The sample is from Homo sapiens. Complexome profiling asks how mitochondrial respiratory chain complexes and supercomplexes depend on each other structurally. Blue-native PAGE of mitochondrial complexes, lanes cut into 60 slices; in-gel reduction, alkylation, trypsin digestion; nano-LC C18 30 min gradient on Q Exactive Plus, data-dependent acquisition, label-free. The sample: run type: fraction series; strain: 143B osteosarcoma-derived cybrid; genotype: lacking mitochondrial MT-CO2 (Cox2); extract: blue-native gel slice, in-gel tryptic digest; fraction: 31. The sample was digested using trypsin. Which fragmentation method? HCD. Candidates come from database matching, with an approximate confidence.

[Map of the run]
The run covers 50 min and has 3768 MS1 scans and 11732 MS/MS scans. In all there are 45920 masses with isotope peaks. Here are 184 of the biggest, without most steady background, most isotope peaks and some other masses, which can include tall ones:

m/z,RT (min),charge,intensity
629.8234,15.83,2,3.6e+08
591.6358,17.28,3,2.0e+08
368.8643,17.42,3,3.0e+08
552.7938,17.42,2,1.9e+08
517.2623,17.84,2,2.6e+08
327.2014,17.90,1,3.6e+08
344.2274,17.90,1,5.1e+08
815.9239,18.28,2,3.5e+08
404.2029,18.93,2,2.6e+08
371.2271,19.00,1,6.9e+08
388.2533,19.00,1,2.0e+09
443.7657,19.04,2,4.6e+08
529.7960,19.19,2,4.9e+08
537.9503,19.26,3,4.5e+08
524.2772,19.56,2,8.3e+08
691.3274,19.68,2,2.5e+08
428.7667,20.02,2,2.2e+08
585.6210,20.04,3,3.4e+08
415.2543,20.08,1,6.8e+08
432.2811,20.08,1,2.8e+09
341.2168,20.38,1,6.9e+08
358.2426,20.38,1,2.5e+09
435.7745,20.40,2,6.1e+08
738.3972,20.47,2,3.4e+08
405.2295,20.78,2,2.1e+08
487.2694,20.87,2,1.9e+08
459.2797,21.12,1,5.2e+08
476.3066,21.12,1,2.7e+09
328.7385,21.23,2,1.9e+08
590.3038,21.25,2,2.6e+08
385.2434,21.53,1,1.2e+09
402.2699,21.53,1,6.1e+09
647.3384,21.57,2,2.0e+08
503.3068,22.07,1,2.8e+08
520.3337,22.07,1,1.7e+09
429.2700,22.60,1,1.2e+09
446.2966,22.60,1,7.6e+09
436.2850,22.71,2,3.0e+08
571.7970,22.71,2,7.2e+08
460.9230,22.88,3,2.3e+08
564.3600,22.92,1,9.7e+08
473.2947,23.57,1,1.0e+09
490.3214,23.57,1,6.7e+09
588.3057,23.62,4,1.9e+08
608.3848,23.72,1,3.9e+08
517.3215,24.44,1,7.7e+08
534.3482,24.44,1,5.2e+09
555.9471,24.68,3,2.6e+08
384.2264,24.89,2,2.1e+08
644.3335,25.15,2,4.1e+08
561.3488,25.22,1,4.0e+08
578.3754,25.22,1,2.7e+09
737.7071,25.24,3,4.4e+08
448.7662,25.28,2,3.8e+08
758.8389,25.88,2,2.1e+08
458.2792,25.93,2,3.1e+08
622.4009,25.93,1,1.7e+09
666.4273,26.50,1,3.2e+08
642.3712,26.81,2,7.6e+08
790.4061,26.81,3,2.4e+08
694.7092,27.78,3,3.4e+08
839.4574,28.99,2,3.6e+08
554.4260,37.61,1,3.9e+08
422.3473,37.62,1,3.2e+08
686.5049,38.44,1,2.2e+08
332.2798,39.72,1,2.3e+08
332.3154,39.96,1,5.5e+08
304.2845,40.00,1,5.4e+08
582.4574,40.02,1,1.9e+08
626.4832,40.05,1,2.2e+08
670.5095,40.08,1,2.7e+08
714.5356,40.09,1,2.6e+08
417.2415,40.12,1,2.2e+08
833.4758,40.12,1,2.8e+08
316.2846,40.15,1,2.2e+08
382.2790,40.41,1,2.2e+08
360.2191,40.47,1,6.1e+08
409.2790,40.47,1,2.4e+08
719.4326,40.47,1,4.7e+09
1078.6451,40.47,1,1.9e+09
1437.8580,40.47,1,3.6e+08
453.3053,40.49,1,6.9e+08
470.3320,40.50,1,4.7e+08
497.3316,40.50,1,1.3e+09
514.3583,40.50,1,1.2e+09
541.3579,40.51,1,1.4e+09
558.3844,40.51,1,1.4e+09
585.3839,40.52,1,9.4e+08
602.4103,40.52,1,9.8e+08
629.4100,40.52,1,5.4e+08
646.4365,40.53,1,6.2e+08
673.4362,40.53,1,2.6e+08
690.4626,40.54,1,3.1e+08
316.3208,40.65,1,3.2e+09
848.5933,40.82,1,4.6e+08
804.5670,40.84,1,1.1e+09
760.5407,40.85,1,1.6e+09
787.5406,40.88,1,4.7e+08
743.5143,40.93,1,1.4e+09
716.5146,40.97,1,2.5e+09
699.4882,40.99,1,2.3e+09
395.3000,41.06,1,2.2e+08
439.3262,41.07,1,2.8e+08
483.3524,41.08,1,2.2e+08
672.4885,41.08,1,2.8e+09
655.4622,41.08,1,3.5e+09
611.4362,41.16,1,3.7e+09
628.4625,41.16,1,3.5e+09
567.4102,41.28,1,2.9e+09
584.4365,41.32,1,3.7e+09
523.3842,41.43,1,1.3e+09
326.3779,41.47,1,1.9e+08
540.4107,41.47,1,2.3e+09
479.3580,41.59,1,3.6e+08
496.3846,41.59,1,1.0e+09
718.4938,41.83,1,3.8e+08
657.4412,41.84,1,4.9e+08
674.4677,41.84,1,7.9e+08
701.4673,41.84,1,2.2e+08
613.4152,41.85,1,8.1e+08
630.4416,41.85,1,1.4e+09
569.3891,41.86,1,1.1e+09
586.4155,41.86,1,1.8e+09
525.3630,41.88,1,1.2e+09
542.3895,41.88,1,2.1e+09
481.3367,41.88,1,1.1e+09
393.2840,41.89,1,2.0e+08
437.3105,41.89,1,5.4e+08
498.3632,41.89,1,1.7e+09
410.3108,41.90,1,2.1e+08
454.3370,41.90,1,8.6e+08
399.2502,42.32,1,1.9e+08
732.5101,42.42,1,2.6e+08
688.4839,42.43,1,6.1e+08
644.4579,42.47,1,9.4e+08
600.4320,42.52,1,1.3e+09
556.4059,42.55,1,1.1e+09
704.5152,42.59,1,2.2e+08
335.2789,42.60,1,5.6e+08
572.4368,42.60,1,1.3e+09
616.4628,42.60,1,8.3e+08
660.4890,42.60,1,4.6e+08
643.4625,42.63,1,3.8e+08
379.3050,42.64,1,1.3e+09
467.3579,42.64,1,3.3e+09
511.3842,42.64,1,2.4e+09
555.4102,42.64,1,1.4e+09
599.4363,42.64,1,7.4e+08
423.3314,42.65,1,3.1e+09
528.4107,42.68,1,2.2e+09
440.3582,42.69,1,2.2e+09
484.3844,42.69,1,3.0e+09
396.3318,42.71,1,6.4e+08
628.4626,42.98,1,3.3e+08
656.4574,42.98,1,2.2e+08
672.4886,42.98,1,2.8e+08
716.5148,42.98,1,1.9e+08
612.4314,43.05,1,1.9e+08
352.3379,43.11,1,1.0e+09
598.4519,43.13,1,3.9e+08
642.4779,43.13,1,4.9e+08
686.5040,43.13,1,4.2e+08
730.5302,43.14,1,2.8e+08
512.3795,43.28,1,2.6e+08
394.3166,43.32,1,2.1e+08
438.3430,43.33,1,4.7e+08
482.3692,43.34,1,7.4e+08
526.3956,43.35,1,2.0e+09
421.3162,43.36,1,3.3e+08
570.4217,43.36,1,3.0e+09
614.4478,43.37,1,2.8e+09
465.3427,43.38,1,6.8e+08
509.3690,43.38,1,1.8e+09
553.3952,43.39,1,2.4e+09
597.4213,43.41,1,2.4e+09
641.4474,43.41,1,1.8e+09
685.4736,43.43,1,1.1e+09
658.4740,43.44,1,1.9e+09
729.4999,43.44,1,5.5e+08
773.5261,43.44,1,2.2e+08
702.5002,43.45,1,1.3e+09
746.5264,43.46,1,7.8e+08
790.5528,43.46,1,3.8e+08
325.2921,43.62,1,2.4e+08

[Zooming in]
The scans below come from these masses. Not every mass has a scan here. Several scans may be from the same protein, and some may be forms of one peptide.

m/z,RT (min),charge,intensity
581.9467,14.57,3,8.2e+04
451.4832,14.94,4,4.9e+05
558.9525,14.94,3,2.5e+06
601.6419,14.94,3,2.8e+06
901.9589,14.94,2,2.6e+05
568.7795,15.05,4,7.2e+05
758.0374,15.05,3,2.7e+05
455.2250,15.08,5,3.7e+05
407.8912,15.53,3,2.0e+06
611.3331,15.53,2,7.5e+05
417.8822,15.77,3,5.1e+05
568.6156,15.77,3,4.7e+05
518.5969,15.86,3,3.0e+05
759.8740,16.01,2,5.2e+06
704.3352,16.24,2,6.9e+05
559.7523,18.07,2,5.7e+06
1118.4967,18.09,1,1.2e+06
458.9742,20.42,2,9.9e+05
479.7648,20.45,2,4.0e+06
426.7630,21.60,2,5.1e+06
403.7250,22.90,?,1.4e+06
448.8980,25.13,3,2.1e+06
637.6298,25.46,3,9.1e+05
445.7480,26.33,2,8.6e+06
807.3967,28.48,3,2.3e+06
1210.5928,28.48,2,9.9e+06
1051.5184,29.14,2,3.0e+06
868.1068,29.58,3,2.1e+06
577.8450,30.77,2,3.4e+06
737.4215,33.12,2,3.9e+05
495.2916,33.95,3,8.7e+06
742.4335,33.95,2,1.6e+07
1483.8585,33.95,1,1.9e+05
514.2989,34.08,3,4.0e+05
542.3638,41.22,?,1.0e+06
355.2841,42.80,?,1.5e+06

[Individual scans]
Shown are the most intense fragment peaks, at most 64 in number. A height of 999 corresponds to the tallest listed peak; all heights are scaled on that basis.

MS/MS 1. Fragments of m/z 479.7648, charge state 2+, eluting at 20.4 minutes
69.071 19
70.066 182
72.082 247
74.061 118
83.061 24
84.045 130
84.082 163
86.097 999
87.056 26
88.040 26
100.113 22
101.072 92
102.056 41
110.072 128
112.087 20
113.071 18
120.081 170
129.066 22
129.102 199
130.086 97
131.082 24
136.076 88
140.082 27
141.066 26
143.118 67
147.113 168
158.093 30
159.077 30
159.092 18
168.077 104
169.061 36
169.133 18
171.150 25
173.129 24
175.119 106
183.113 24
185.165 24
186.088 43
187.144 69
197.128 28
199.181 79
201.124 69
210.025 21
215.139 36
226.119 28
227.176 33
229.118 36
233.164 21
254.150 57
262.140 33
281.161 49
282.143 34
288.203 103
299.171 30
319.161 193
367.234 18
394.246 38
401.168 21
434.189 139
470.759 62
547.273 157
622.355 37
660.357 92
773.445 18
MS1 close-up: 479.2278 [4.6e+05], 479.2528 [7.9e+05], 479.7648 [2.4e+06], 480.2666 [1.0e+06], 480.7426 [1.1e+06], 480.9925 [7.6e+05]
Match: QGILLDGDK, probability 99%
Fragment ions:
| m/z | ion |
|---|---|
| 147.11 | y1 |
| 262.14 | y2 |
| 319.16 | y3 |
| 434.19 | y4 |
| 547.27 | y5 |
| 660.36 | y6 |
| 773.45 | y7 |
| 186.09 | b2 |
| 299.17 | b3 |
| 129.10 | y1-H2O |
| 130.09 | y1-NH3 |
| 168.08 | b2-H2O |
| 169.06 | b2-NH3 |
| 281.16 | b3-H2O |
| 282.14 | b3-NH3 |
| 394.25 | b4-H2O |
| 622.36 | b6-H2O |
| 101.07 | a1 |
| 158.09 | a2 |
| 470.76 | precursor-H2O++ |
| 199.18 | int IL-CO |
| 201.12 | int LD-CO |
| 227.18 | int IL |
| 229.12 | int LD |
| 401.17 | int LDGD |
| 84.05 | Q-NH3 immonium |
| 84.08 | K-NH3 immonium |
| 86.10 | L/I immonium |
| 88.04 | D immonium |

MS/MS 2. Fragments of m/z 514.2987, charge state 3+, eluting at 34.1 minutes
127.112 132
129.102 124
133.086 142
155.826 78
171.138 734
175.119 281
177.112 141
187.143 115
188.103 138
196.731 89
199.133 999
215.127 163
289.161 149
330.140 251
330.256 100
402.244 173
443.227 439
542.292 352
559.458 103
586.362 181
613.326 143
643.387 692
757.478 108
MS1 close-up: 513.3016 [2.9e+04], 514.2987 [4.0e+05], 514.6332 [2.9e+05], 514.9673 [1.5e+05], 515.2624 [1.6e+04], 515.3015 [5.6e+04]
Match: [Carbamidomethyl]-SANLVAATLGAILNR, probability 75%
Fragment ions:
| m/z | ion |
|---|---|
| 175.12 | y1 |
| 289.16 | y2 |
| 402.24 | y3 |
| 586.36 | y5 |
| 643.39 | y6 |
| 330.14 | b3 |
| 443.23 | b4 |
| 542.29 | b5 |
| 613.33 | b6 |
| 188.10 | a2 |

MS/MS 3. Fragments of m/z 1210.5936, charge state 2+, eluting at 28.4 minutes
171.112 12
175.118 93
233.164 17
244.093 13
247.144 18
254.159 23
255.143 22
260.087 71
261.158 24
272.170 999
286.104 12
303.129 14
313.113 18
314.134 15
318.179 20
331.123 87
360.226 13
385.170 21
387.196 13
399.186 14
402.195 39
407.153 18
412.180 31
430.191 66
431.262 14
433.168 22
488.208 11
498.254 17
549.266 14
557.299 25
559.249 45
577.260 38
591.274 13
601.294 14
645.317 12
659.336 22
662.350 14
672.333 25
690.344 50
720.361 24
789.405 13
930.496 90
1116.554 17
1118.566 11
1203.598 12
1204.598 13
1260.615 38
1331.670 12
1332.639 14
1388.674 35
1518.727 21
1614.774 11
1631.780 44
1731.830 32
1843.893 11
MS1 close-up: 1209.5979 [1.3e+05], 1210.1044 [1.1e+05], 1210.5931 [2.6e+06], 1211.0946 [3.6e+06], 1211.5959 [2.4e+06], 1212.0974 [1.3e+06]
Match: SGDAVFLVNEGAGSGEPLYGLDPR, probability 99%
Fragment ions:
| m/z | ion |
|---|---|
| 175.12 | y1 |
| 272.17 | y2 |
| 387.20 | y3 |
| 557.30 | y5 |
| 720.36 | y6 |
| 930.50 | y8 |
| 1116.55 | y10 |
| 1203.60 | y11 |
| 1260.62 | y12 |
| 1331.67 | y13 |
| 1388.67 | y14 |
| 1631.78 | y16 |
| 1843.89 | y18 |
| 260.09 | b3 |
| 331.12 | b4 |
| 430.19 | b5 |
| 577.26 | b6 |
| 690.34 | b7 |
| 789.41 | b8 |
| 254.16 | y2-H2O |
| 255.14 | y2-NH3 |
| 313.11 | b4-H2O |
| 412.18 | b5-H2O |
| 559.25 | b6-H2O |
| 672.33 | b7-H2O |
| 303.13 | a4 |
| 402.20 | a5 |
| 549.27 | a6 |
| 662.35 | a7 |
| 171.11 | int AV |
| 233.16 | int FL-CO |
| 244.09 | int NE |
| 247.14 | int VF |
| 261.16 | int FL |
| 318.18 | int AVF |
| 360.23 | int VFL |
| 431.26 | int AVFL |
| 659.34 | int PLYGLD |
| 1204.60 | y11 iso1 |

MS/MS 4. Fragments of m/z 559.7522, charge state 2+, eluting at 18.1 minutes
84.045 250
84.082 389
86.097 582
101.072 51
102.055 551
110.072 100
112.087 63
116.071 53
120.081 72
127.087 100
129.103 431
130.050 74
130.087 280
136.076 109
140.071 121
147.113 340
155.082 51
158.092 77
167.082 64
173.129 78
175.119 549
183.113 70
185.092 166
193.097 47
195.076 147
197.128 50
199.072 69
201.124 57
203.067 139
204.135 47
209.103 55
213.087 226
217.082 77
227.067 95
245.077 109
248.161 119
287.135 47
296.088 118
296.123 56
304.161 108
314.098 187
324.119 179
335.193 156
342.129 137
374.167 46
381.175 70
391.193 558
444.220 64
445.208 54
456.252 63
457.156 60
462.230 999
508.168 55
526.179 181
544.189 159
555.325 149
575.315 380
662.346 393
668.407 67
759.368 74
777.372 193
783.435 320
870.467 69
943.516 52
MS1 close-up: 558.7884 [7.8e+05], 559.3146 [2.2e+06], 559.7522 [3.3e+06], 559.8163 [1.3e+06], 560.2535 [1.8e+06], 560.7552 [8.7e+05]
Match: [Gln->pyro-Glu]-QTEDSLASER, probability 99%
Fragment ions:
| m/z | ion |
|---|---|
| 175.12 | y1 |
| 304.16 | y2 |
| 391.19 | y3 |
| 462.23 | y4 |
| 575.32 | y5 |
| 662.35 | y6 |
| 777.37 | y7 |
| 213.09 | b2 |
| 342.13 | b3 |
| 457.16 | b4 |
| 544.19 | b5 |
| 158.09 | y1-NH3 |
| 287.14 | y2-NH3 |
| 374.17 | y3-NH3 |
| 444.22 | y4-H2O |
| 445.21 | y4-NH3 |
| 759.37 | y7-H2O |
| 195.08 | b2-H2O |
| 324.12 | b3-H2O |
| 526.18 | b5-H2O |
| 84.05 | a1 |
| 185.09 | a2 |
| 173.13 | int SL-CO |
| 183.11 | int SL-H2O |
| 199.07 | int SE-H2O |
| 201.12 | int SL |
| 203.07 | int DS |
| 217.08 | int SE |
| 227.07 | int ED-H2O |
| 245.08 | int ED |
| 86.10 | L/I immonium |
| 101.07 | Q immonium |
| 102.06 | E immonium |
| 112.09 | R-NH3 immonium |

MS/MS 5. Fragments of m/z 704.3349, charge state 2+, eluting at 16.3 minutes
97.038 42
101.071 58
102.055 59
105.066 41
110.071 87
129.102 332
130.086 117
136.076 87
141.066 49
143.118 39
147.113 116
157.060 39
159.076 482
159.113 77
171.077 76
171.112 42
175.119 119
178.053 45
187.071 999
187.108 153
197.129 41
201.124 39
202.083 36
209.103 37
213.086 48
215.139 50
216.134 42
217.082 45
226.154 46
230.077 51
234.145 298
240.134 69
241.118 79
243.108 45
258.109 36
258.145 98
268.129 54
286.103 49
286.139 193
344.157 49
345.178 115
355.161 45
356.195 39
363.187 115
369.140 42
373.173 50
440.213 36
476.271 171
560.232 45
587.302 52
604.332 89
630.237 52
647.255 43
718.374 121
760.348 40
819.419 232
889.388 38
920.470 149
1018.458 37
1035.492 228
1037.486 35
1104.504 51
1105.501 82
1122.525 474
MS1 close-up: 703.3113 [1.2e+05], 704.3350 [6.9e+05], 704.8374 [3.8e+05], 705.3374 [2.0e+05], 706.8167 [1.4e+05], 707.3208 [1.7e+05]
Match: DAVSN[Deamidated]TTNQLESK, probability 99%
Fragment ions:
| m/z | ion |
|---|---|
| 147.11 | y1 |
| 234.15 | y2 |
| 363.19 | y3 |
| 476.27 | y4 |
| 604.33 | y5 |
| 718.37 | y6 |
| 819.42 | y7 |
| 920.47 | y8 |
| 1035.49 | y9 |
| 1122.53 | y10 |
| 187.07 | b2 |
| 286.14 | b3 |
| 373.17 | b4 |
| 129.10 | y1-H2O |
| 130.09 | y1-NH3 |
| 216.13 | y2-H2O |
| 345.18 | y3-H2O |
| 587.30 | y5-NH3 |
| 1105.50 | y10-NH3 |
| 268.13 | b3-H2O |
| 355.16 | b4-H2O |
| 159.08 | a2 |
| 258.15 | a3 |
| 143.12 | int AV-CO |
| 159.11 | int VS-CO |
| 171.11 | int AV |
| 187.11 | int VS |
| 217.08 | int N[Deamidated]T |
| 243.11 | int NQ |
| 344.16 | int TNQ |
| 356.20 | int NQL |
| 101.07 | Q immonium |
| 102.06 | E immonium |

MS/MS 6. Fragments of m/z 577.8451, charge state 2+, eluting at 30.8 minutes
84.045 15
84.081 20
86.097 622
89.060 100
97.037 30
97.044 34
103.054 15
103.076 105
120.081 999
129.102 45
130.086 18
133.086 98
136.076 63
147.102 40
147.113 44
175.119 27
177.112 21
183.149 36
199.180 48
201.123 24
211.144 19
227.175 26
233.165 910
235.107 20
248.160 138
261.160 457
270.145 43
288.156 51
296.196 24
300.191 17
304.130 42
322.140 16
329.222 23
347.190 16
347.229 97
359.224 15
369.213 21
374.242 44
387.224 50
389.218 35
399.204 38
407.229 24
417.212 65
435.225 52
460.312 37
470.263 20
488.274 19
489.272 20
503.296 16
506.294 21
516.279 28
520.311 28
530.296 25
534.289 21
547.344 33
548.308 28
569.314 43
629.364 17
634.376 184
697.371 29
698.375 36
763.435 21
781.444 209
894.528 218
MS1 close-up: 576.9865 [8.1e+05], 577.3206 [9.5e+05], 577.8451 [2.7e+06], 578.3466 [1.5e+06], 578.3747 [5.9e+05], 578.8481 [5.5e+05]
Match: FLLFSSLVTK, probability 99%
Fragment ions:
| m/z | ion |
|---|---|
| 147.11 | y1 |
| 248.16 | y2 |
| 347.23 | y3 |
| 460.31 | y4 |
| 547.34 | y5 |
| 634.38 | y6 |
| 781.44 | y7 |
| 894.53 | y8 |
| 261.16 | b2 |
| 374.24 | b3 |
| 129.10 | y1-H2O |
| 130.09 | y1-NH3 |
| 329.22 | y3-H2O |
| 763.44 | y7-H2O |
| 503.30 | b4-H2O |
| 233.17 | a2 |
| 199.18 | int LL-CO |
| 201.12 | int SL |
| 227.18 | int LL |
| 235.11 | int FS |
| 270.15 | int SSL-H2O |
| 288.16 | int SSL |
| 300.19 | int SLV |
| 304.13 | int FSS-H2O |
| 322.14 | int FSS |
| 387.22 | int SSLV |
| 435.23 | int LFSS |
| 84.08 | K-NH3 immonium |
| 86.10 | L/I immonium |
| 120.08 | F immonium |

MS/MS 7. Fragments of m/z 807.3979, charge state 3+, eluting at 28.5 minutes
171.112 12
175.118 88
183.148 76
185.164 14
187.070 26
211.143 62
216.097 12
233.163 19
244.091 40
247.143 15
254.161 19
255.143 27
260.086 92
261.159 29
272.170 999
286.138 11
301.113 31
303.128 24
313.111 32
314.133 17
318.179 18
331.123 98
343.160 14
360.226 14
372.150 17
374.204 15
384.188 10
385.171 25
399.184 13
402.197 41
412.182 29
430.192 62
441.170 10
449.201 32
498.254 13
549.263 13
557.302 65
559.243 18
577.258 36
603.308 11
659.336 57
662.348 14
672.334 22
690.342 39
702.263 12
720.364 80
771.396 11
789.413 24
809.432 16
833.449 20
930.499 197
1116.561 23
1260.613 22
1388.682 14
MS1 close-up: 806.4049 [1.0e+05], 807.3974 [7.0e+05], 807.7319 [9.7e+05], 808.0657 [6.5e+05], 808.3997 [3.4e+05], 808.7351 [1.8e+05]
Same neutral mass as scan 3, in a different charge state and at about the same time. Shared peaks include that scan's y1, y2, y5, y6, y8, y10, y12 and y14.
Match: SGDAVFLVNEGAGSGEPLYGLDPR, probability 99%
Fragment ions:
| m/z | ion |
|---|---|
| 175.12 | y1 |
| 272.17 | y2 |
| 557.30 | y5 |
| 720.36 | y6 |
| 833.45 | y7 |
| 930.50 | y8 |
| 1116.56 | y10 |
| 1260.61 | y12 |
| 1388.68 | y14 |
| 260.09 | b3 |
| 331.12 | b4 |
| 430.19 | b5 |
| 577.26 | b6 |
| 690.34 | b7 |
| 789.41 | b8 |
| 254.16 | y2-H2O |
| 255.14 | y2-NH3 |
| 313.11 | b4-H2O |
| 412.18 | b5-H2O |
| 559.24 | b6-H2O |
| 672.33 | b7-H2O |
| 771.40 | b8-H2O |
| 303.13 | a4 |
| 402.20 | a5 |
| 549.26 | a6 |
| 662.35 | a7 |
| 171.11 | int AV |
| 183.15 | int PL-CO |
| 187.07 | int DA |
| 211.14 | int PL |
| 216.10 | int AGS |
| 233.16 | int FL-CO |
| 244.09 | int NE |
| 247.14 | int VF |
| 261.16 | int FL |
| 286.14 | int DAV |
| 301.11 | int NEG |
| 318.18 | int AVF |
| 343.16 | int VNE |
| 360.23 | int VFL |
| 372.15 | int NEGA |
| 374.20 | int PLY |
| 449.20 | int YGLD |
| 659.34 | int PLYGLD |

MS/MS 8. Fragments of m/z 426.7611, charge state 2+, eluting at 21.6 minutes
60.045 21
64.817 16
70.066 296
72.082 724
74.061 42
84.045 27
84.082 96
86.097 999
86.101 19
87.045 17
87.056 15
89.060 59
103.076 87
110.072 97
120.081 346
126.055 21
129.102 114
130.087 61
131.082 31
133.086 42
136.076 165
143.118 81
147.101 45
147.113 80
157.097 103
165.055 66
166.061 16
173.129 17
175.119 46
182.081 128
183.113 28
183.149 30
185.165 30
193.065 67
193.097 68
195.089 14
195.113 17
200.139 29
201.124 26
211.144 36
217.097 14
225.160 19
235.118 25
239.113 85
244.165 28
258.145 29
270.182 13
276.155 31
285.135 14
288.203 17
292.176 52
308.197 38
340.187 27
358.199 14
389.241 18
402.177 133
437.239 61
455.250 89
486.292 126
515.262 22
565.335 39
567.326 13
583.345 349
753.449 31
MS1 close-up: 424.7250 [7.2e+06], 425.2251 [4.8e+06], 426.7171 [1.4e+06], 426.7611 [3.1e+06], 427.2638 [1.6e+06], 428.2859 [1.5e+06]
Match: VGLPPLEK, probability 90%
Fragment ions:
| m/z | ion |
|---|---|
| 147.11 | y1 |
| 276.16 | y2 |
| 389.24 | y3 |
| 486.29 | y4 |
| 583.35 | y5 |
| 292.18 | y5++ |
| 753.45 | y7 |
| 157.10 | b2 |
| 270.18 | b3 |
| 130.09 | y1-NH3 |
| 258.15 | y2-H2O |
| 565.34 | y5-H2O |
| 129.10 | a2 |
| 183.15 | int LP-CO |
| 195.11 | int PP |
| 211.14 | int LP |
| 308.20 | int LPP |
| 340.19 | int PLE |
| 437.24 | int PPLE |
| 70.07 | P immonium |
| 72.08 | V immonium |
| 84.05 | E-H2O immonium |
| 84.08 | K-NH3 immonium |
| 86.10 | L/I immonium |

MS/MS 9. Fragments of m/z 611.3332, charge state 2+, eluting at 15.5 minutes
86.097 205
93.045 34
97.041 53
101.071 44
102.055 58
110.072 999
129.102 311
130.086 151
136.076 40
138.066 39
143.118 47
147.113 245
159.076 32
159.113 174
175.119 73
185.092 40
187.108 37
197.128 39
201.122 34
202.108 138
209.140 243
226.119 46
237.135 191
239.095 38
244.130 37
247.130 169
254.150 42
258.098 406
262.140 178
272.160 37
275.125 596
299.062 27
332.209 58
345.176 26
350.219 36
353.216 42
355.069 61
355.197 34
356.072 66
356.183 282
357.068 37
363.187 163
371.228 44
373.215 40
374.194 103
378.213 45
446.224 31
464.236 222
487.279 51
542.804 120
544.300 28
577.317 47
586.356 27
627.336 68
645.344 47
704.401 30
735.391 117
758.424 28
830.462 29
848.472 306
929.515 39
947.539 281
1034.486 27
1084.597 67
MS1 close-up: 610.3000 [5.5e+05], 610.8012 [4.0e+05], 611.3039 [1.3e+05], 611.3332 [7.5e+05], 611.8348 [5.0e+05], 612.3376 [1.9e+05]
Match: HHVLGTITTDK, probability 99%
Fragment ions:
| m/z | ion |
|---|---|
| 147.11 | y1 |
| 262.14 | y2 |
| 363.19 | y3 |
| 464.24 | y4 |
| 577.32 | y5 |
| 735.39 | y7 |
| 848.47 | y8 |
| 947.54 | y9 |
| 1084.60 | y10 |
| 542.80 | y10++ |
| 275.13 | b2 |
| 374.19 | b3 |
| 487.28 | b4 |
| 544.30 | b5 |
| 645.34 | b6 |
| 758.42 | b7 |
| 129.10 | y1-H2O |
| 130.09 | y1-NH3 |
| 244.13 | y2-H2O |
| 345.18 | y3-H2O |
| 446.22 | y4-H2O |
| 830.46 | y8-H2O |
| 356.18 | b3-H2O |
| 627.34 | b6-H2O |
| 247.13 | a2 |
| 159.08 | int GT |
| 209.14 | int HV-CO |
| 237.14 | int HV |
| 254.15 | int LGT-H2O |
| 272.16 | int LGT |
| 350.22 | int HVL |
| 371.23 | int VLGT |
| 86.10 | L/I immonium |
| 110.07 | H immonium |

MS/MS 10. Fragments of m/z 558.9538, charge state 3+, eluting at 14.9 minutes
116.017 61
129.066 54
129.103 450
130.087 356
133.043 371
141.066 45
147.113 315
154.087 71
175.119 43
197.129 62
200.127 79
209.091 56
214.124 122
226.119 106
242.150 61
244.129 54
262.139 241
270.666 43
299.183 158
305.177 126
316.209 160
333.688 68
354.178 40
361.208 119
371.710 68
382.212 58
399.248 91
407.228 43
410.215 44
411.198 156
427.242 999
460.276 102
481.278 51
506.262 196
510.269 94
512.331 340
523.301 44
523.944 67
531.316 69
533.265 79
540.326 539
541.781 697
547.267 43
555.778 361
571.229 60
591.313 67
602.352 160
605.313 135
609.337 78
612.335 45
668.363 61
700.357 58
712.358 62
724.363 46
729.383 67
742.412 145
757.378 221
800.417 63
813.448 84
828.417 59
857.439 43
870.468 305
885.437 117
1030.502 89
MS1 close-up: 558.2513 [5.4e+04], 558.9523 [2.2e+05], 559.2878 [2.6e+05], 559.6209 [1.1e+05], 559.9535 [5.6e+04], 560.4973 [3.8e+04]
Match: no reliable match

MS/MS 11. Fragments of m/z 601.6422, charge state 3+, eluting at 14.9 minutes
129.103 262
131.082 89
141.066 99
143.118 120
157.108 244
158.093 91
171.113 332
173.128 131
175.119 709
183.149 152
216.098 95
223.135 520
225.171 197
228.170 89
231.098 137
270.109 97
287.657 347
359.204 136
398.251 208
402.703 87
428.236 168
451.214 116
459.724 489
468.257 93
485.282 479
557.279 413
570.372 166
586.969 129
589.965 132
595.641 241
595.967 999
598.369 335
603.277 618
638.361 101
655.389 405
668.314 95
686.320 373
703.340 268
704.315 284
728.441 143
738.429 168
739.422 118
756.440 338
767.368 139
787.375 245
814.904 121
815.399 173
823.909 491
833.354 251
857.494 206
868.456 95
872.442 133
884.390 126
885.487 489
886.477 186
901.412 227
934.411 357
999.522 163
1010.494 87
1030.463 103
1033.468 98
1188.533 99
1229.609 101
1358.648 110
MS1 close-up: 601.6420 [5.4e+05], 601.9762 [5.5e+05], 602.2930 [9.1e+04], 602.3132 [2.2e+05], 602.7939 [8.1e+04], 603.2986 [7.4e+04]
Match: RLQSIGTENTEENRR, probability 99%
Fragment ions:
| m/z | ion |
|---|---|
| 175.12 | y1 |
| 223.14 | y3++ |
| 287.66 | y4++ |
| 402.70 | y6++ |
| 459.72 | y7++ |
| 603.28 | y10++ |
| 767.37 | y13++ |
| 823.91 | y14++ |
| 398.25 | b3 |
| 485.28 | b4 |
| 598.37 | b5 |
| 655.39 | b6 |
| 756.44 | b7 |
| 885.49 | b8 |
| 999.52 | b9 |
| 1229.61 | b11 |
| 1358.65 | b12 |
| 814.90 | b14++ |
| 157.11 | y1-H2O |
| 158.09 | y1-NH3 |
| 428.24 | y3-NH3 |
| 557.28 | y4-NH3 |
| 686.32 | y5-NH3 |
| 787.38 | y6-NH3 |
| 901.41 | y7-NH3 |
| 451.21 | y7-NH3++ |
| 1030.46 | y8-NH3 |
| 1188.53 | y10-NH3 |
| 815.40 | y14-NH3++ |
| 468.26 | b4-NH3 |
| 638.36 | b6-NH3 |
| 738.43 | b7-H2O |
| 868.46 | b8-NH3 |
| 570.37 | a5 |
| 728.44 | a7 |
| 595.64 | precursor-H2O+++ |
| 595.97 | precursor-NH3+++ |
| 143.12 | int IG-CO |
| 171.11 | int IG |
| 216.10 | int QS |
| 231.10 | int TE |

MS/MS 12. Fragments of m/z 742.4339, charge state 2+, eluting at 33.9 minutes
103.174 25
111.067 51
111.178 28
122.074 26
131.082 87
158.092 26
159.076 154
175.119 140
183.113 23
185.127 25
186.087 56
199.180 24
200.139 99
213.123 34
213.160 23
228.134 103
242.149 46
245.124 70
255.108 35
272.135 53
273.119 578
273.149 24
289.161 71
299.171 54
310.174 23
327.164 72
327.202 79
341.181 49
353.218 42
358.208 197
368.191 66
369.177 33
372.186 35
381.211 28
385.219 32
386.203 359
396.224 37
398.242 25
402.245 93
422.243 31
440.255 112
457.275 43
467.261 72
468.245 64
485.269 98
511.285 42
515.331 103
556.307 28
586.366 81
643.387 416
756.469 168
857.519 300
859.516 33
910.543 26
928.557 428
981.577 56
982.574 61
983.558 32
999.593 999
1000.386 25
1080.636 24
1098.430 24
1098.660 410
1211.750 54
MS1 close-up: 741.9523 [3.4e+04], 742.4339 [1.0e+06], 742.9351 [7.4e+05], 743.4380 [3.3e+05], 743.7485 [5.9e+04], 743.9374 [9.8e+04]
Match: SANLVAATLGAILNR, probability 99%
Fragment ions:
| m/z | ion |
|---|---|
| 175.12 | y1 |
| 289.16 | y2 |
| 402.25 | y3 |
| 515.33 | y4 |
| 586.37 | y5 |
| 643.39 | y6 |
| 756.47 | y7 |
| 857.52 | y8 |
| 928.56 | y9 |
| 999.59 | y10 |
| 1098.66 | y11 |
| 1211.75 | y12 |
| 159.08 | b2 |
| 273.12 | b3 |
| 386.20 | b4 |
| 485.27 | b5 |
| 556.31 | b6 |
| 158.09 | y1-NH3 |
| 272.14 | y2-NH3 |
| 385.22 | y3-NH3 |
| 910.54 | y9-H2O |
| 981.58 | y10-H2O |
| 982.57 | y10-NH3 |
| 255.11 | b3-H2O |
| 368.19 | b4-H2O |
| 369.18 | b4-NH3 |
| 467.26 | b5-H2O |
| 468.25 | b5-NH3 |
| 131.08 | a2 |
| 245.12 | a3 |
| 358.21 | a4 |
| 457.28 | a5 |
| 185.13 | int AI |
| 186.09 | int AN |
| 200.14 | int NL-CO |
| 213.16 | int LV |
| 228.13 | int NL |
| 242.15 | int VAA |
| 299.17 | int ANL |
| 327.20 | int NLV |
| 398.24 | int ANLV |

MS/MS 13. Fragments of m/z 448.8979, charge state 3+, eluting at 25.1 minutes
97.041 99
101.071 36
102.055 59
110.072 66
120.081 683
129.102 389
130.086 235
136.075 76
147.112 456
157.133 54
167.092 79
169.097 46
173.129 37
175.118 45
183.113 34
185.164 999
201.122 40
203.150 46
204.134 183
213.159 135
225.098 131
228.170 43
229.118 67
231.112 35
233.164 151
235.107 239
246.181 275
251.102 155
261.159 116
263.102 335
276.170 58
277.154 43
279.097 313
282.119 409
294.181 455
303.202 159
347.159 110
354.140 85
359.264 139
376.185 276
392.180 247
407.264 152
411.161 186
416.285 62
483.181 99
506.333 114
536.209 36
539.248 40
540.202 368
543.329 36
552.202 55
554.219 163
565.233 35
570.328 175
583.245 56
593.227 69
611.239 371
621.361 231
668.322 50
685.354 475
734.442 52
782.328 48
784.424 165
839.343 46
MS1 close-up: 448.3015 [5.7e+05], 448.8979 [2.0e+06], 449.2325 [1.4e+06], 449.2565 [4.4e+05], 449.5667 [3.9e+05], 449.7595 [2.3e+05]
Match: EEHSQLDVIFK, probability 50%; else EEHSLQDVIFK, probability 25%
Fragment ions for the leading candidate:
| m/z | ion |
|---|---|
| 147.11 | y1 |
| 294.18 | y2 |
| 407.26 | y3 |
| 204.13 | y3++ |
| 506.33 | y4 |
| 621.36 | y5 |
| 734.44 | y6 |
| 483.18 | b4 |
| 611.24 | b5 |
| 839.34 | b7 |
| 129.10 | y1-H2O |
| 130.09 | y1-NH3 |
| 276.17 | y2-H2O |
| 277.15 | y2-NH3 |
| 593.23 | b5-H2O |
| 102.06 | a1 |
| 583.25 | a5 |
| 354.14 | int EHS |
| 101.07 | Q immonium |
| 110.07 | H immonium |
| 120.08 | F immonium |

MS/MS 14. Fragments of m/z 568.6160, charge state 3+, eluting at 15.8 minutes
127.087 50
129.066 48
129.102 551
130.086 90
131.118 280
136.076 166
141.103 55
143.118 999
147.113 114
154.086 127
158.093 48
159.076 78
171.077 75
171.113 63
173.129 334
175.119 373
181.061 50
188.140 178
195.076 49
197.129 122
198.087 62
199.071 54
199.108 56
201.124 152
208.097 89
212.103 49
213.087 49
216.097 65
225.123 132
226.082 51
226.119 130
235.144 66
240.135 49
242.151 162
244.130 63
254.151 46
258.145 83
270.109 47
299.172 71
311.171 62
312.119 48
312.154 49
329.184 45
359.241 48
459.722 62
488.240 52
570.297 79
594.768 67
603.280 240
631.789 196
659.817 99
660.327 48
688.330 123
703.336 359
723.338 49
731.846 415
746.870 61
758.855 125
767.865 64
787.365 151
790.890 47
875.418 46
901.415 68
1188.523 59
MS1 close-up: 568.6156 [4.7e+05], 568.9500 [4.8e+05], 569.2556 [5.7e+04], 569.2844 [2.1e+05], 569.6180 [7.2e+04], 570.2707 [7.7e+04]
Match: unidentified

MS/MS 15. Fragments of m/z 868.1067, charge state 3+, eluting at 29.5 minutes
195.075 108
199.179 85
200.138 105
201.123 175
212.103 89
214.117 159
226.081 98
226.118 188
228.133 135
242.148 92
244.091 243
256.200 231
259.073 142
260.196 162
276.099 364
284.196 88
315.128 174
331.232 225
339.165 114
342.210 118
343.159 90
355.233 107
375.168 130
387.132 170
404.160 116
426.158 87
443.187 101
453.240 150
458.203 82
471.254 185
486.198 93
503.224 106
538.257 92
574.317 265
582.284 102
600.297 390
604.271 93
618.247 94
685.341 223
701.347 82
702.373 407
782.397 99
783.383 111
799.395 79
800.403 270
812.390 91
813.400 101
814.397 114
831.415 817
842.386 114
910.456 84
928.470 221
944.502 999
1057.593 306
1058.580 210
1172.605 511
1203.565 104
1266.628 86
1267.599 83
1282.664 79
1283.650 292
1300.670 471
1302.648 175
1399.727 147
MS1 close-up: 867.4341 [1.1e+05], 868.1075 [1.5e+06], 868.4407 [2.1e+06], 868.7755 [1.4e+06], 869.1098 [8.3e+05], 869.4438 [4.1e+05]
Match: VNKEESLQM[Oxidation]QVQDILEQNEALK, probability 99%
Fragment ions:
| m/z | ion |
|---|---|
| 260.20 | y2 |
| 331.23 | y3 |
| 574.32 | y5 |
| 702.37 | y6 |
| 831.42 | y7 |
| 944.50 | y8 |
| 1057.59 | y9 |
| 1172.61 | y10 |
| 1300.67 | y11 |
| 1399.73 | y12 |
| 214.12 | b2 |
| 342.21 | b3 |
| 471.25 | b4 |
| 600.30 | b5 |
| 800.40 | b7 |
| 928.47 | b8 |
| 538.26 | b9++ |
| 1203.57 | b10 |
| 685.34 | y6-NH3 |
| 813.40 | y7-H2O |
| 814.40 | y7-NH3 |
| 1282.66 | y11-H2O |
| 1283.65 | y11-NH3 |
| 453.24 | b4-H2O |
| 582.28 | b5-H2O |
| 782.40 | b7-H2O |
| 783.38 | b7-NH3 |
| 910.46 | b8-H2O |
| 200.14 | int QV-CO |
| 201.12 | int SL |
| 228.13 | int QV |
| 242.15 | int LQ |
| 244.09 | int QD |
| 276.10 | int QM[Oxidation] |
| 315.13 | int NEA |
| 343.16 | int VQD |
| 375.17 | int M[Oxidation]QV |
| 404.16 | int QM[Oxidation]Q |
| 443.19 | int QNEA |
| 503.22 | int QM[Oxidation]QV |

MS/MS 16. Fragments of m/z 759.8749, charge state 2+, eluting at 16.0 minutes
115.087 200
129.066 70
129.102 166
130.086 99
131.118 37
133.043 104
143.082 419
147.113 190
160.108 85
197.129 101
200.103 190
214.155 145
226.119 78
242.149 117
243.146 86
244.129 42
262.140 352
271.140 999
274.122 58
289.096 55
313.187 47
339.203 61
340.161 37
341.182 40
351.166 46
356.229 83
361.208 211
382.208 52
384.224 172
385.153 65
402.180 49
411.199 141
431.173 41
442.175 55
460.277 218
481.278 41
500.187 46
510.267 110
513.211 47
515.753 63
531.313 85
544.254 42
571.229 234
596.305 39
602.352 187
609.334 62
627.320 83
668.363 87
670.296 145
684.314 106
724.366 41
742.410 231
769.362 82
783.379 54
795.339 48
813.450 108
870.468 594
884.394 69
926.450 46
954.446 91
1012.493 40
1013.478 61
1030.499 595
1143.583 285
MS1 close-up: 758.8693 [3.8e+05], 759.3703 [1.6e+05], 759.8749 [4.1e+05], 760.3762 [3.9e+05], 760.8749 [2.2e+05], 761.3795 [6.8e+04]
Match: no reliable match

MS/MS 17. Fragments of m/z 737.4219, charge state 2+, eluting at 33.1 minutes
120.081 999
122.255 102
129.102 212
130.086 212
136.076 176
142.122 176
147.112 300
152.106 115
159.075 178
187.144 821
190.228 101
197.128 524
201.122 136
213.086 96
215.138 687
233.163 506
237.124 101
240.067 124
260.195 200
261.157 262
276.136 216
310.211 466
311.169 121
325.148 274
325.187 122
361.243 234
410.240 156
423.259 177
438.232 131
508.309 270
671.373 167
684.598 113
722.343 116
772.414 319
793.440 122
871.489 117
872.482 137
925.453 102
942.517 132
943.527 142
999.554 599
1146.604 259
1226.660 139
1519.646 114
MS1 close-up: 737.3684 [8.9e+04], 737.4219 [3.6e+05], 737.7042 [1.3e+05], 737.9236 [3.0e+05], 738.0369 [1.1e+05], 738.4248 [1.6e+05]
Match: LTIFGAVTYFTIK, probability 99%
Fragment ions:
| m/z | ion |
|---|---|
| 147.11 | y1 |
| 260.20 | y2 |
| 361.24 | y3 |
| 508.31 | y4 |
| 671.37 | y5 |
| 772.41 | y6 |
| 871.49 | y7 |
| 942.52 | y8 |
| 999.55 | y9 |
| 1146.60 | y10 |
| 215.14 | b2 |
| 129.10 | y1-H2O |
| 130.09 | y1-NH3 |
| 197.13 | b2-H2O |
| 310.21 | b3-H2O |
| 187.14 | a2 |
| 201.12 | int VT |
| 233.16 | int IF-CO |
| 261.16 | int IF |
| 276.14 | int FGA |
| 120.08 | F immonium |
| 136.08 | Y immonium |
| 943.53 | y8 iso1 |

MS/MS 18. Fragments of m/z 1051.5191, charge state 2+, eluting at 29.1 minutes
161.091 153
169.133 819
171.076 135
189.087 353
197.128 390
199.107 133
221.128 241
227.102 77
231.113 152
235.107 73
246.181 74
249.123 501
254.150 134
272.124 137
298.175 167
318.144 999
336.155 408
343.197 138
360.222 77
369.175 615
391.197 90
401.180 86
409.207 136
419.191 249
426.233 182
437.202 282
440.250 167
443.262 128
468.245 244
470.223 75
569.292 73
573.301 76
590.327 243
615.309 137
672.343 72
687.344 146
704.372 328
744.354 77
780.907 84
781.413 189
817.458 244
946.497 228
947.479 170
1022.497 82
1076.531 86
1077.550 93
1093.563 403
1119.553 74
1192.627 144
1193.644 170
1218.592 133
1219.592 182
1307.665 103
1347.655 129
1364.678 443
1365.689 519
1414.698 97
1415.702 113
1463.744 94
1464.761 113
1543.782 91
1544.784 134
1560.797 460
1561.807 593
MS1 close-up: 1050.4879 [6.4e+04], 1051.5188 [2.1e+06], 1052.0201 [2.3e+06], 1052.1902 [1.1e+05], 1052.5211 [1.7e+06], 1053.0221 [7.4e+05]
Match: no peptide assigned

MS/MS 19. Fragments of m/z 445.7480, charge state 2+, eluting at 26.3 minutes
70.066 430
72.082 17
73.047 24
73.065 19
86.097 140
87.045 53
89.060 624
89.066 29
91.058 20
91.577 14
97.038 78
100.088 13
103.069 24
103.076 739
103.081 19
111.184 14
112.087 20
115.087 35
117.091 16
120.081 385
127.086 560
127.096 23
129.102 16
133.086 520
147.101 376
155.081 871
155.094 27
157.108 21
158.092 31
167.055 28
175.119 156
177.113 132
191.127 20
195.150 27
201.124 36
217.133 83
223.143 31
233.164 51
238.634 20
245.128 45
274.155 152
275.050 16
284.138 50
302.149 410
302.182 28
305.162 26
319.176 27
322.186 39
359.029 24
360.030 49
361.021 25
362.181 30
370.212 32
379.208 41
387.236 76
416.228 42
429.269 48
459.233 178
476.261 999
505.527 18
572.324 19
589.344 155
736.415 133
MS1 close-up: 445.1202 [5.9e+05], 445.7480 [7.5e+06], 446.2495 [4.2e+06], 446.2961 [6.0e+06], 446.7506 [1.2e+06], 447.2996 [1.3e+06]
Match: GPFLPGFR, probability 99%
Fragment ions:
| m/z | ion |
|---|---|
| 175.12 | y1 |
| 322.19 | y2 |
| 379.21 | y3 |
| 476.26 | y4 |
| 238.63 | y4++ |
| 589.34 | y5 |
| 736.42 | y6 |
| 155.08 | b2 |
| 302.15 | b3 |
| 157.11 | y1-H2O |
| 158.09 | y1-NH3 |
| 305.16 | y2-NH3 |
| 362.18 | y3-NH3 |
| 459.23 | y4-NH3 |
| 572.32 | y5-NH3 |
| 284.14 | b3-H2O |
| 127.09 | a2 |
| 274.16 | a3 |
| 217.13 | int PF-CO |
| 245.13 | int PF |
| 70.07 | P immonium |
| 86.10 | L/I immonium |
| 112.09 | R-NH3 immonium |
| 120.08 | F immonium |

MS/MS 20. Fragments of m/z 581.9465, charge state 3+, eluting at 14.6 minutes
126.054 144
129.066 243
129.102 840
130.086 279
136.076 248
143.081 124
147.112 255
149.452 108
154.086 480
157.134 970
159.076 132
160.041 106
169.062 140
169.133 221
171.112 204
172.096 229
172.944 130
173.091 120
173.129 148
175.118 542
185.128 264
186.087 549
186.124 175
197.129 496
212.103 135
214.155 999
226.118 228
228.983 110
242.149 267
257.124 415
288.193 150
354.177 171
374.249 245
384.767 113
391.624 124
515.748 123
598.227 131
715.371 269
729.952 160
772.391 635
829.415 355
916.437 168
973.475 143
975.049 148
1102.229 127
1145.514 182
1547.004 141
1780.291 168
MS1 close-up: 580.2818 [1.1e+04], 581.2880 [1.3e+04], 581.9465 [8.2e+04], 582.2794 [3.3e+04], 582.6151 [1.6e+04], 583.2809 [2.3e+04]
Match: ALGQAASDNSGPED[Carbamidomethyl]AKR, probability 40%; else ALGQAASDNSGPE[Carbamidomethyl]DAKR, probability 30%
Fragment ions for the leading candidate:
| m/z | ion |
|---|---|
| 175.12 | y1 |
| 374.25 | y3 |
| 772.39 | y6 |
| 829.42 | y7 |
| 916.44 | y8 |
| 515.75 | y9++ |
| 1145.51 | y10 |
| 185.13 | b2 |
| 242.15 | b3 |
| 157.13 | a2 |
| 214.16 | a3 |
| 257.12 | int GQA |

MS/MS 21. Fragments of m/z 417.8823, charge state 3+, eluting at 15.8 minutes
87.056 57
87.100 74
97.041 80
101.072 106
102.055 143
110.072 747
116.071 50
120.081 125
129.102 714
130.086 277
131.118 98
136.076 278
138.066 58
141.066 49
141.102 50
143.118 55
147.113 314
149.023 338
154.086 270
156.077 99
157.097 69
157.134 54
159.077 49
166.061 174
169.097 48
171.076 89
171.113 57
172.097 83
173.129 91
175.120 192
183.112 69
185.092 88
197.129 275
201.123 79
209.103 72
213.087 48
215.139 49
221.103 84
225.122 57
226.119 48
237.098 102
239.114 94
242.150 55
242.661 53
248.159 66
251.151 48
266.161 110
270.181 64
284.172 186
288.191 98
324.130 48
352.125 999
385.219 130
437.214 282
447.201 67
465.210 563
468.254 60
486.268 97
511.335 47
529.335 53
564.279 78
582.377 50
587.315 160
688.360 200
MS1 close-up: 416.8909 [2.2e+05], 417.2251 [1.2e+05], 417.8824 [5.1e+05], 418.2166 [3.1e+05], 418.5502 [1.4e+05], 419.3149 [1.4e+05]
Match: [Formyl]-HADIVTTTTHK, probability 85%
Fragment ions:
| m/z | ion |
|---|---|
| 147.11 | y1 |
| 284.17 | y2 |
| 385.22 | y3 |
| 486.27 | y4 |
| 587.32 | y5 |
| 688.36 | y6 |
| 166.06 | b1 |
| 237.10 | b2 |
| 352.13 | b3 |
| 465.21 | b4 |
| 564.28 | b5 |
| 129.10 | y1-H2O |
| 130.09 | y1-NH3 |
| 266.16 | y2-H2O |
| 468.25 | y4-H2O |
| 447.20 | b4-H2O |
| 138.07 | a1 |
| 209.10 | a2 |
| 324.13 | a3 |
| 437.21 | a4 |
| 173.13 | int VT-CO |
| 183.11 | int VT-H2O |
| 201.12 | int VT |
| 221.10 | int TH-H2O |
| 239.11 | int TH |
| 110.07 | H immonium |

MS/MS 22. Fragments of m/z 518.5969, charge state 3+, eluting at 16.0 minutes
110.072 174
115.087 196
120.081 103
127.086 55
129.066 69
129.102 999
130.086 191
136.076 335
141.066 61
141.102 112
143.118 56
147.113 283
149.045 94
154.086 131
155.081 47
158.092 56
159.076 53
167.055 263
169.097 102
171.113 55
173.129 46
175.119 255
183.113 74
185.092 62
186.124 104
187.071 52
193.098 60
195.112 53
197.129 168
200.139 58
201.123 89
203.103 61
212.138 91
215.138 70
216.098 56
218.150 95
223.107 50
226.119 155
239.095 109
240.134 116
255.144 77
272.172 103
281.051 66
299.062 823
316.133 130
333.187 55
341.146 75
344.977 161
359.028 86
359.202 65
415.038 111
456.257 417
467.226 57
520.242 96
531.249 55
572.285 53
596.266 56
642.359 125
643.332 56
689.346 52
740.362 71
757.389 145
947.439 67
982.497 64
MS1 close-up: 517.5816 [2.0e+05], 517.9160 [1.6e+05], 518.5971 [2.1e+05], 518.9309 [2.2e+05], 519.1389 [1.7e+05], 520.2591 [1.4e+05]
Match: [Carbamidomethyl]-AKPAM[Oxidation]PQDSVPSPR, probability 60%; else AK[Carbamidomethyl]PAM[Oxidation]PQDSVPSPR, probability 5%
Fragment ions for the leading candidate:
| m/z | ion |
|---|---|
| 175.12 | y1 |
| 272.17 | y2 |
| 359.20 | y3 |
| 456.26 | y4 |
| 642.36 | y6 |
| 757.39 | y7 |
| 982.50 | y9 |
| 129.07 | b1 |
| 572.29 | b5 |
| 158.09 | y1-NH3 |
| 255.14 | y2-NH3 |
| 740.36 | y7-NH3 |
| 240.13 | b2-NH3 |
| 120.08 | b2-H2O++ |
| 169.10 | b3-NH3++ |
| 316.13 | int PAM[Oxidation] |
| 341.15 | int PQD |

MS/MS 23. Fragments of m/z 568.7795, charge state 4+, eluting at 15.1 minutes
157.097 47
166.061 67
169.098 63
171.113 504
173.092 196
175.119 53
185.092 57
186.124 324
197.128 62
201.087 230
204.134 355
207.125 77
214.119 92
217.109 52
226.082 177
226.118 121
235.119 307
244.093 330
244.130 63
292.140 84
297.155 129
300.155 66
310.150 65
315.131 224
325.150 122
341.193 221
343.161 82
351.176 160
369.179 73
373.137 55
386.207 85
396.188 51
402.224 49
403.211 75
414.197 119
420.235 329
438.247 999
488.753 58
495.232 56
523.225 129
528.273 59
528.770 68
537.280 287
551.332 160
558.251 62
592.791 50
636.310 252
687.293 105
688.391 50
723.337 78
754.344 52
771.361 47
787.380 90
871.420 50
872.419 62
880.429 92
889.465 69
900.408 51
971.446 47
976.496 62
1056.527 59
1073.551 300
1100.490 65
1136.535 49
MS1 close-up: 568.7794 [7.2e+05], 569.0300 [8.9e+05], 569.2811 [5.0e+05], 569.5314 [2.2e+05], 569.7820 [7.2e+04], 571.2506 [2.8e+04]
Match: VAENVADKNEEPSSNHIPHGK, probability 99%
Fragment ions:
| m/z | ion |
|---|---|
| 204.13 | y2 |
| 341.19 | y3 |
| 438.25 | y4 |
| 551.33 | y5 |
| 688.39 | y6 |
| 889.47 | y8 |
| 976.50 | y9 |
| 488.75 | y9++ |
| 1073.55 | y10 |
| 537.28 | y10++ |
| 723.34 | y13++ |
| 880.43 | y16++ |
| 171.11 | b2 |
| 300.16 | b3 |
| 414.20 | b4 |
| 186.12 | y2-H2O |
| 420.24 | y4-H2O |
| 1056.53 | y10-NH3 |
| 528.27 | y10-H2O++ |
| 528.77 | y10-NH3++ |
| 592.79 | y11-H2O++ |
| 871.42 | y16-H2O++ |
| 396.19 | b4-H2O |
| 386.21 | a4 |
| 157.10 | int PS-CO |
| 173.09 | int AE-CO |
| 185.09 | int PS |
| 201.09 | int AE |
| 207.13 | int PH-CO |
| 214.12 | int NV |
| 226.08 | int EN-H2O |
| 235.12 | int PH |
| 244.09 | int EN |
| 244.13 | int DK |
| 292.14 | int PHG |
| 315.13 | int AEN |
| 325.15 | int ENV-H2O |
| 343.16 | int ENV |
| 373.14 | int NEE |
| 523.23 | int PSSNH |
| 636.31 | int PSSNHI |

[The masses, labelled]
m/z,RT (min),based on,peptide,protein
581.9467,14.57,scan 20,ALGQAASDNSGPED[Carbamidomethyl]AKR (only a guess),"NOMO2 (or a close relative), if the peptide is right"
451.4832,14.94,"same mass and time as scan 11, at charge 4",RLQSIGTENTEENRR,ALDOA
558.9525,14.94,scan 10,unknown,-
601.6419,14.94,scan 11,RLQSIGTENTEENRR,ALDOA
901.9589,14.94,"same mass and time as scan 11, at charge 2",RLQSIGTENTEENRR,ALDOA
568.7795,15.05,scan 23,VAENVADKNEEPSSNHIPHGK,GOLM2
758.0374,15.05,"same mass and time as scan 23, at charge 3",VAENVADKNEEPSSNHIPHGK,GOLM2
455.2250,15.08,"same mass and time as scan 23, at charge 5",VAENVADKNEEPSSNHIPHGK,GOLM2
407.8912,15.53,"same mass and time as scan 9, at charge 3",HHVLGTITTDK,NOMO2 (or a close relative)
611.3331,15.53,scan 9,HHVLGTITTDK,NOMO2 (or a close relative)
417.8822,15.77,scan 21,[Formyl]-HADIVTTTTHK,SHMT2
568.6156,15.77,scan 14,unknown,-
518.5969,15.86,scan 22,[Carbamidomethyl]-AKPAM[Oxidation]PQDSVPSPR (uncertain),"ACLY, if the peptide is right"
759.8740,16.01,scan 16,unknown,-
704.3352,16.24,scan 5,DAVSN[Deamidated]TTNQLESK,KTN1
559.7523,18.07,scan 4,[Gln->pyro-Glu]-QTEDSLASER,KTN1
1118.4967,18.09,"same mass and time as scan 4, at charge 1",[Gln->pyro-Glu]-QTEDSLASER,KTN1
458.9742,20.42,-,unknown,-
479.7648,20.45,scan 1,QGILLDGDK,HPDL
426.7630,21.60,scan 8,VGLPPLEK,HADHB
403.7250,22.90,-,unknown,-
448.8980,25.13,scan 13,EEHSQLDVIFK (only a guess),-
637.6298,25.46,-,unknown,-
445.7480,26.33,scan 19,GPFLPGFR,HPDL
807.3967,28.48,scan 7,SGDAVFLVNEGAGSGEPLYGLDPR,HPDL
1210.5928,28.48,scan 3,SGDAVFLVNEGAGSGEPLYGLDPR,HPDL
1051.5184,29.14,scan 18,unknown,-
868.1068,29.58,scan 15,VNKEESLQM[Oxidation]QVQDILEQNEALK,KTN1
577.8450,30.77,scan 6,FLLFSSLVTK,NOMO2 (or a close relative)
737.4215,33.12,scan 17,LTIFGAVTYFTIK,ATAD1
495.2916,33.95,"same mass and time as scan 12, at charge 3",SANLVAATLGAILNR,HK1
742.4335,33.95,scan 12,SANLVAATLGAILNR,HK1
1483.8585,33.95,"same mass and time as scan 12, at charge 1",SANLVAATLGAILNR,HK1
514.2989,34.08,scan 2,[Carbamidomethyl]-SANLVAATLGAILNR (uncertain),"HK1, if the peptide is right"
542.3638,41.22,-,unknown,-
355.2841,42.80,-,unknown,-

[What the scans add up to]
- Scans 1, 3, 7 and 19: 3 peptides of 4-hydroxyphenylpyruvate dioxygenase-like protein (HPDL, Q96IR7). These scans cover residues 49-72, 140-147 and 310-318 of its 371 residues.
- Scans 4, 5 and 15: 3 peptides of Kinectin (KTN1, Q86UP2). These scans cover residues 431-443, 561-582 and 618-627 of its 1357 residues.
- Scans 6 and 9: 2 peptides of BOS complex subunit NOMO2 (NOMO2, Q5JPE7). These scans cover residues 235-244 and 666-676 of its 1267 residues. Each could also come from a close relative. Scan 20 may belong here too.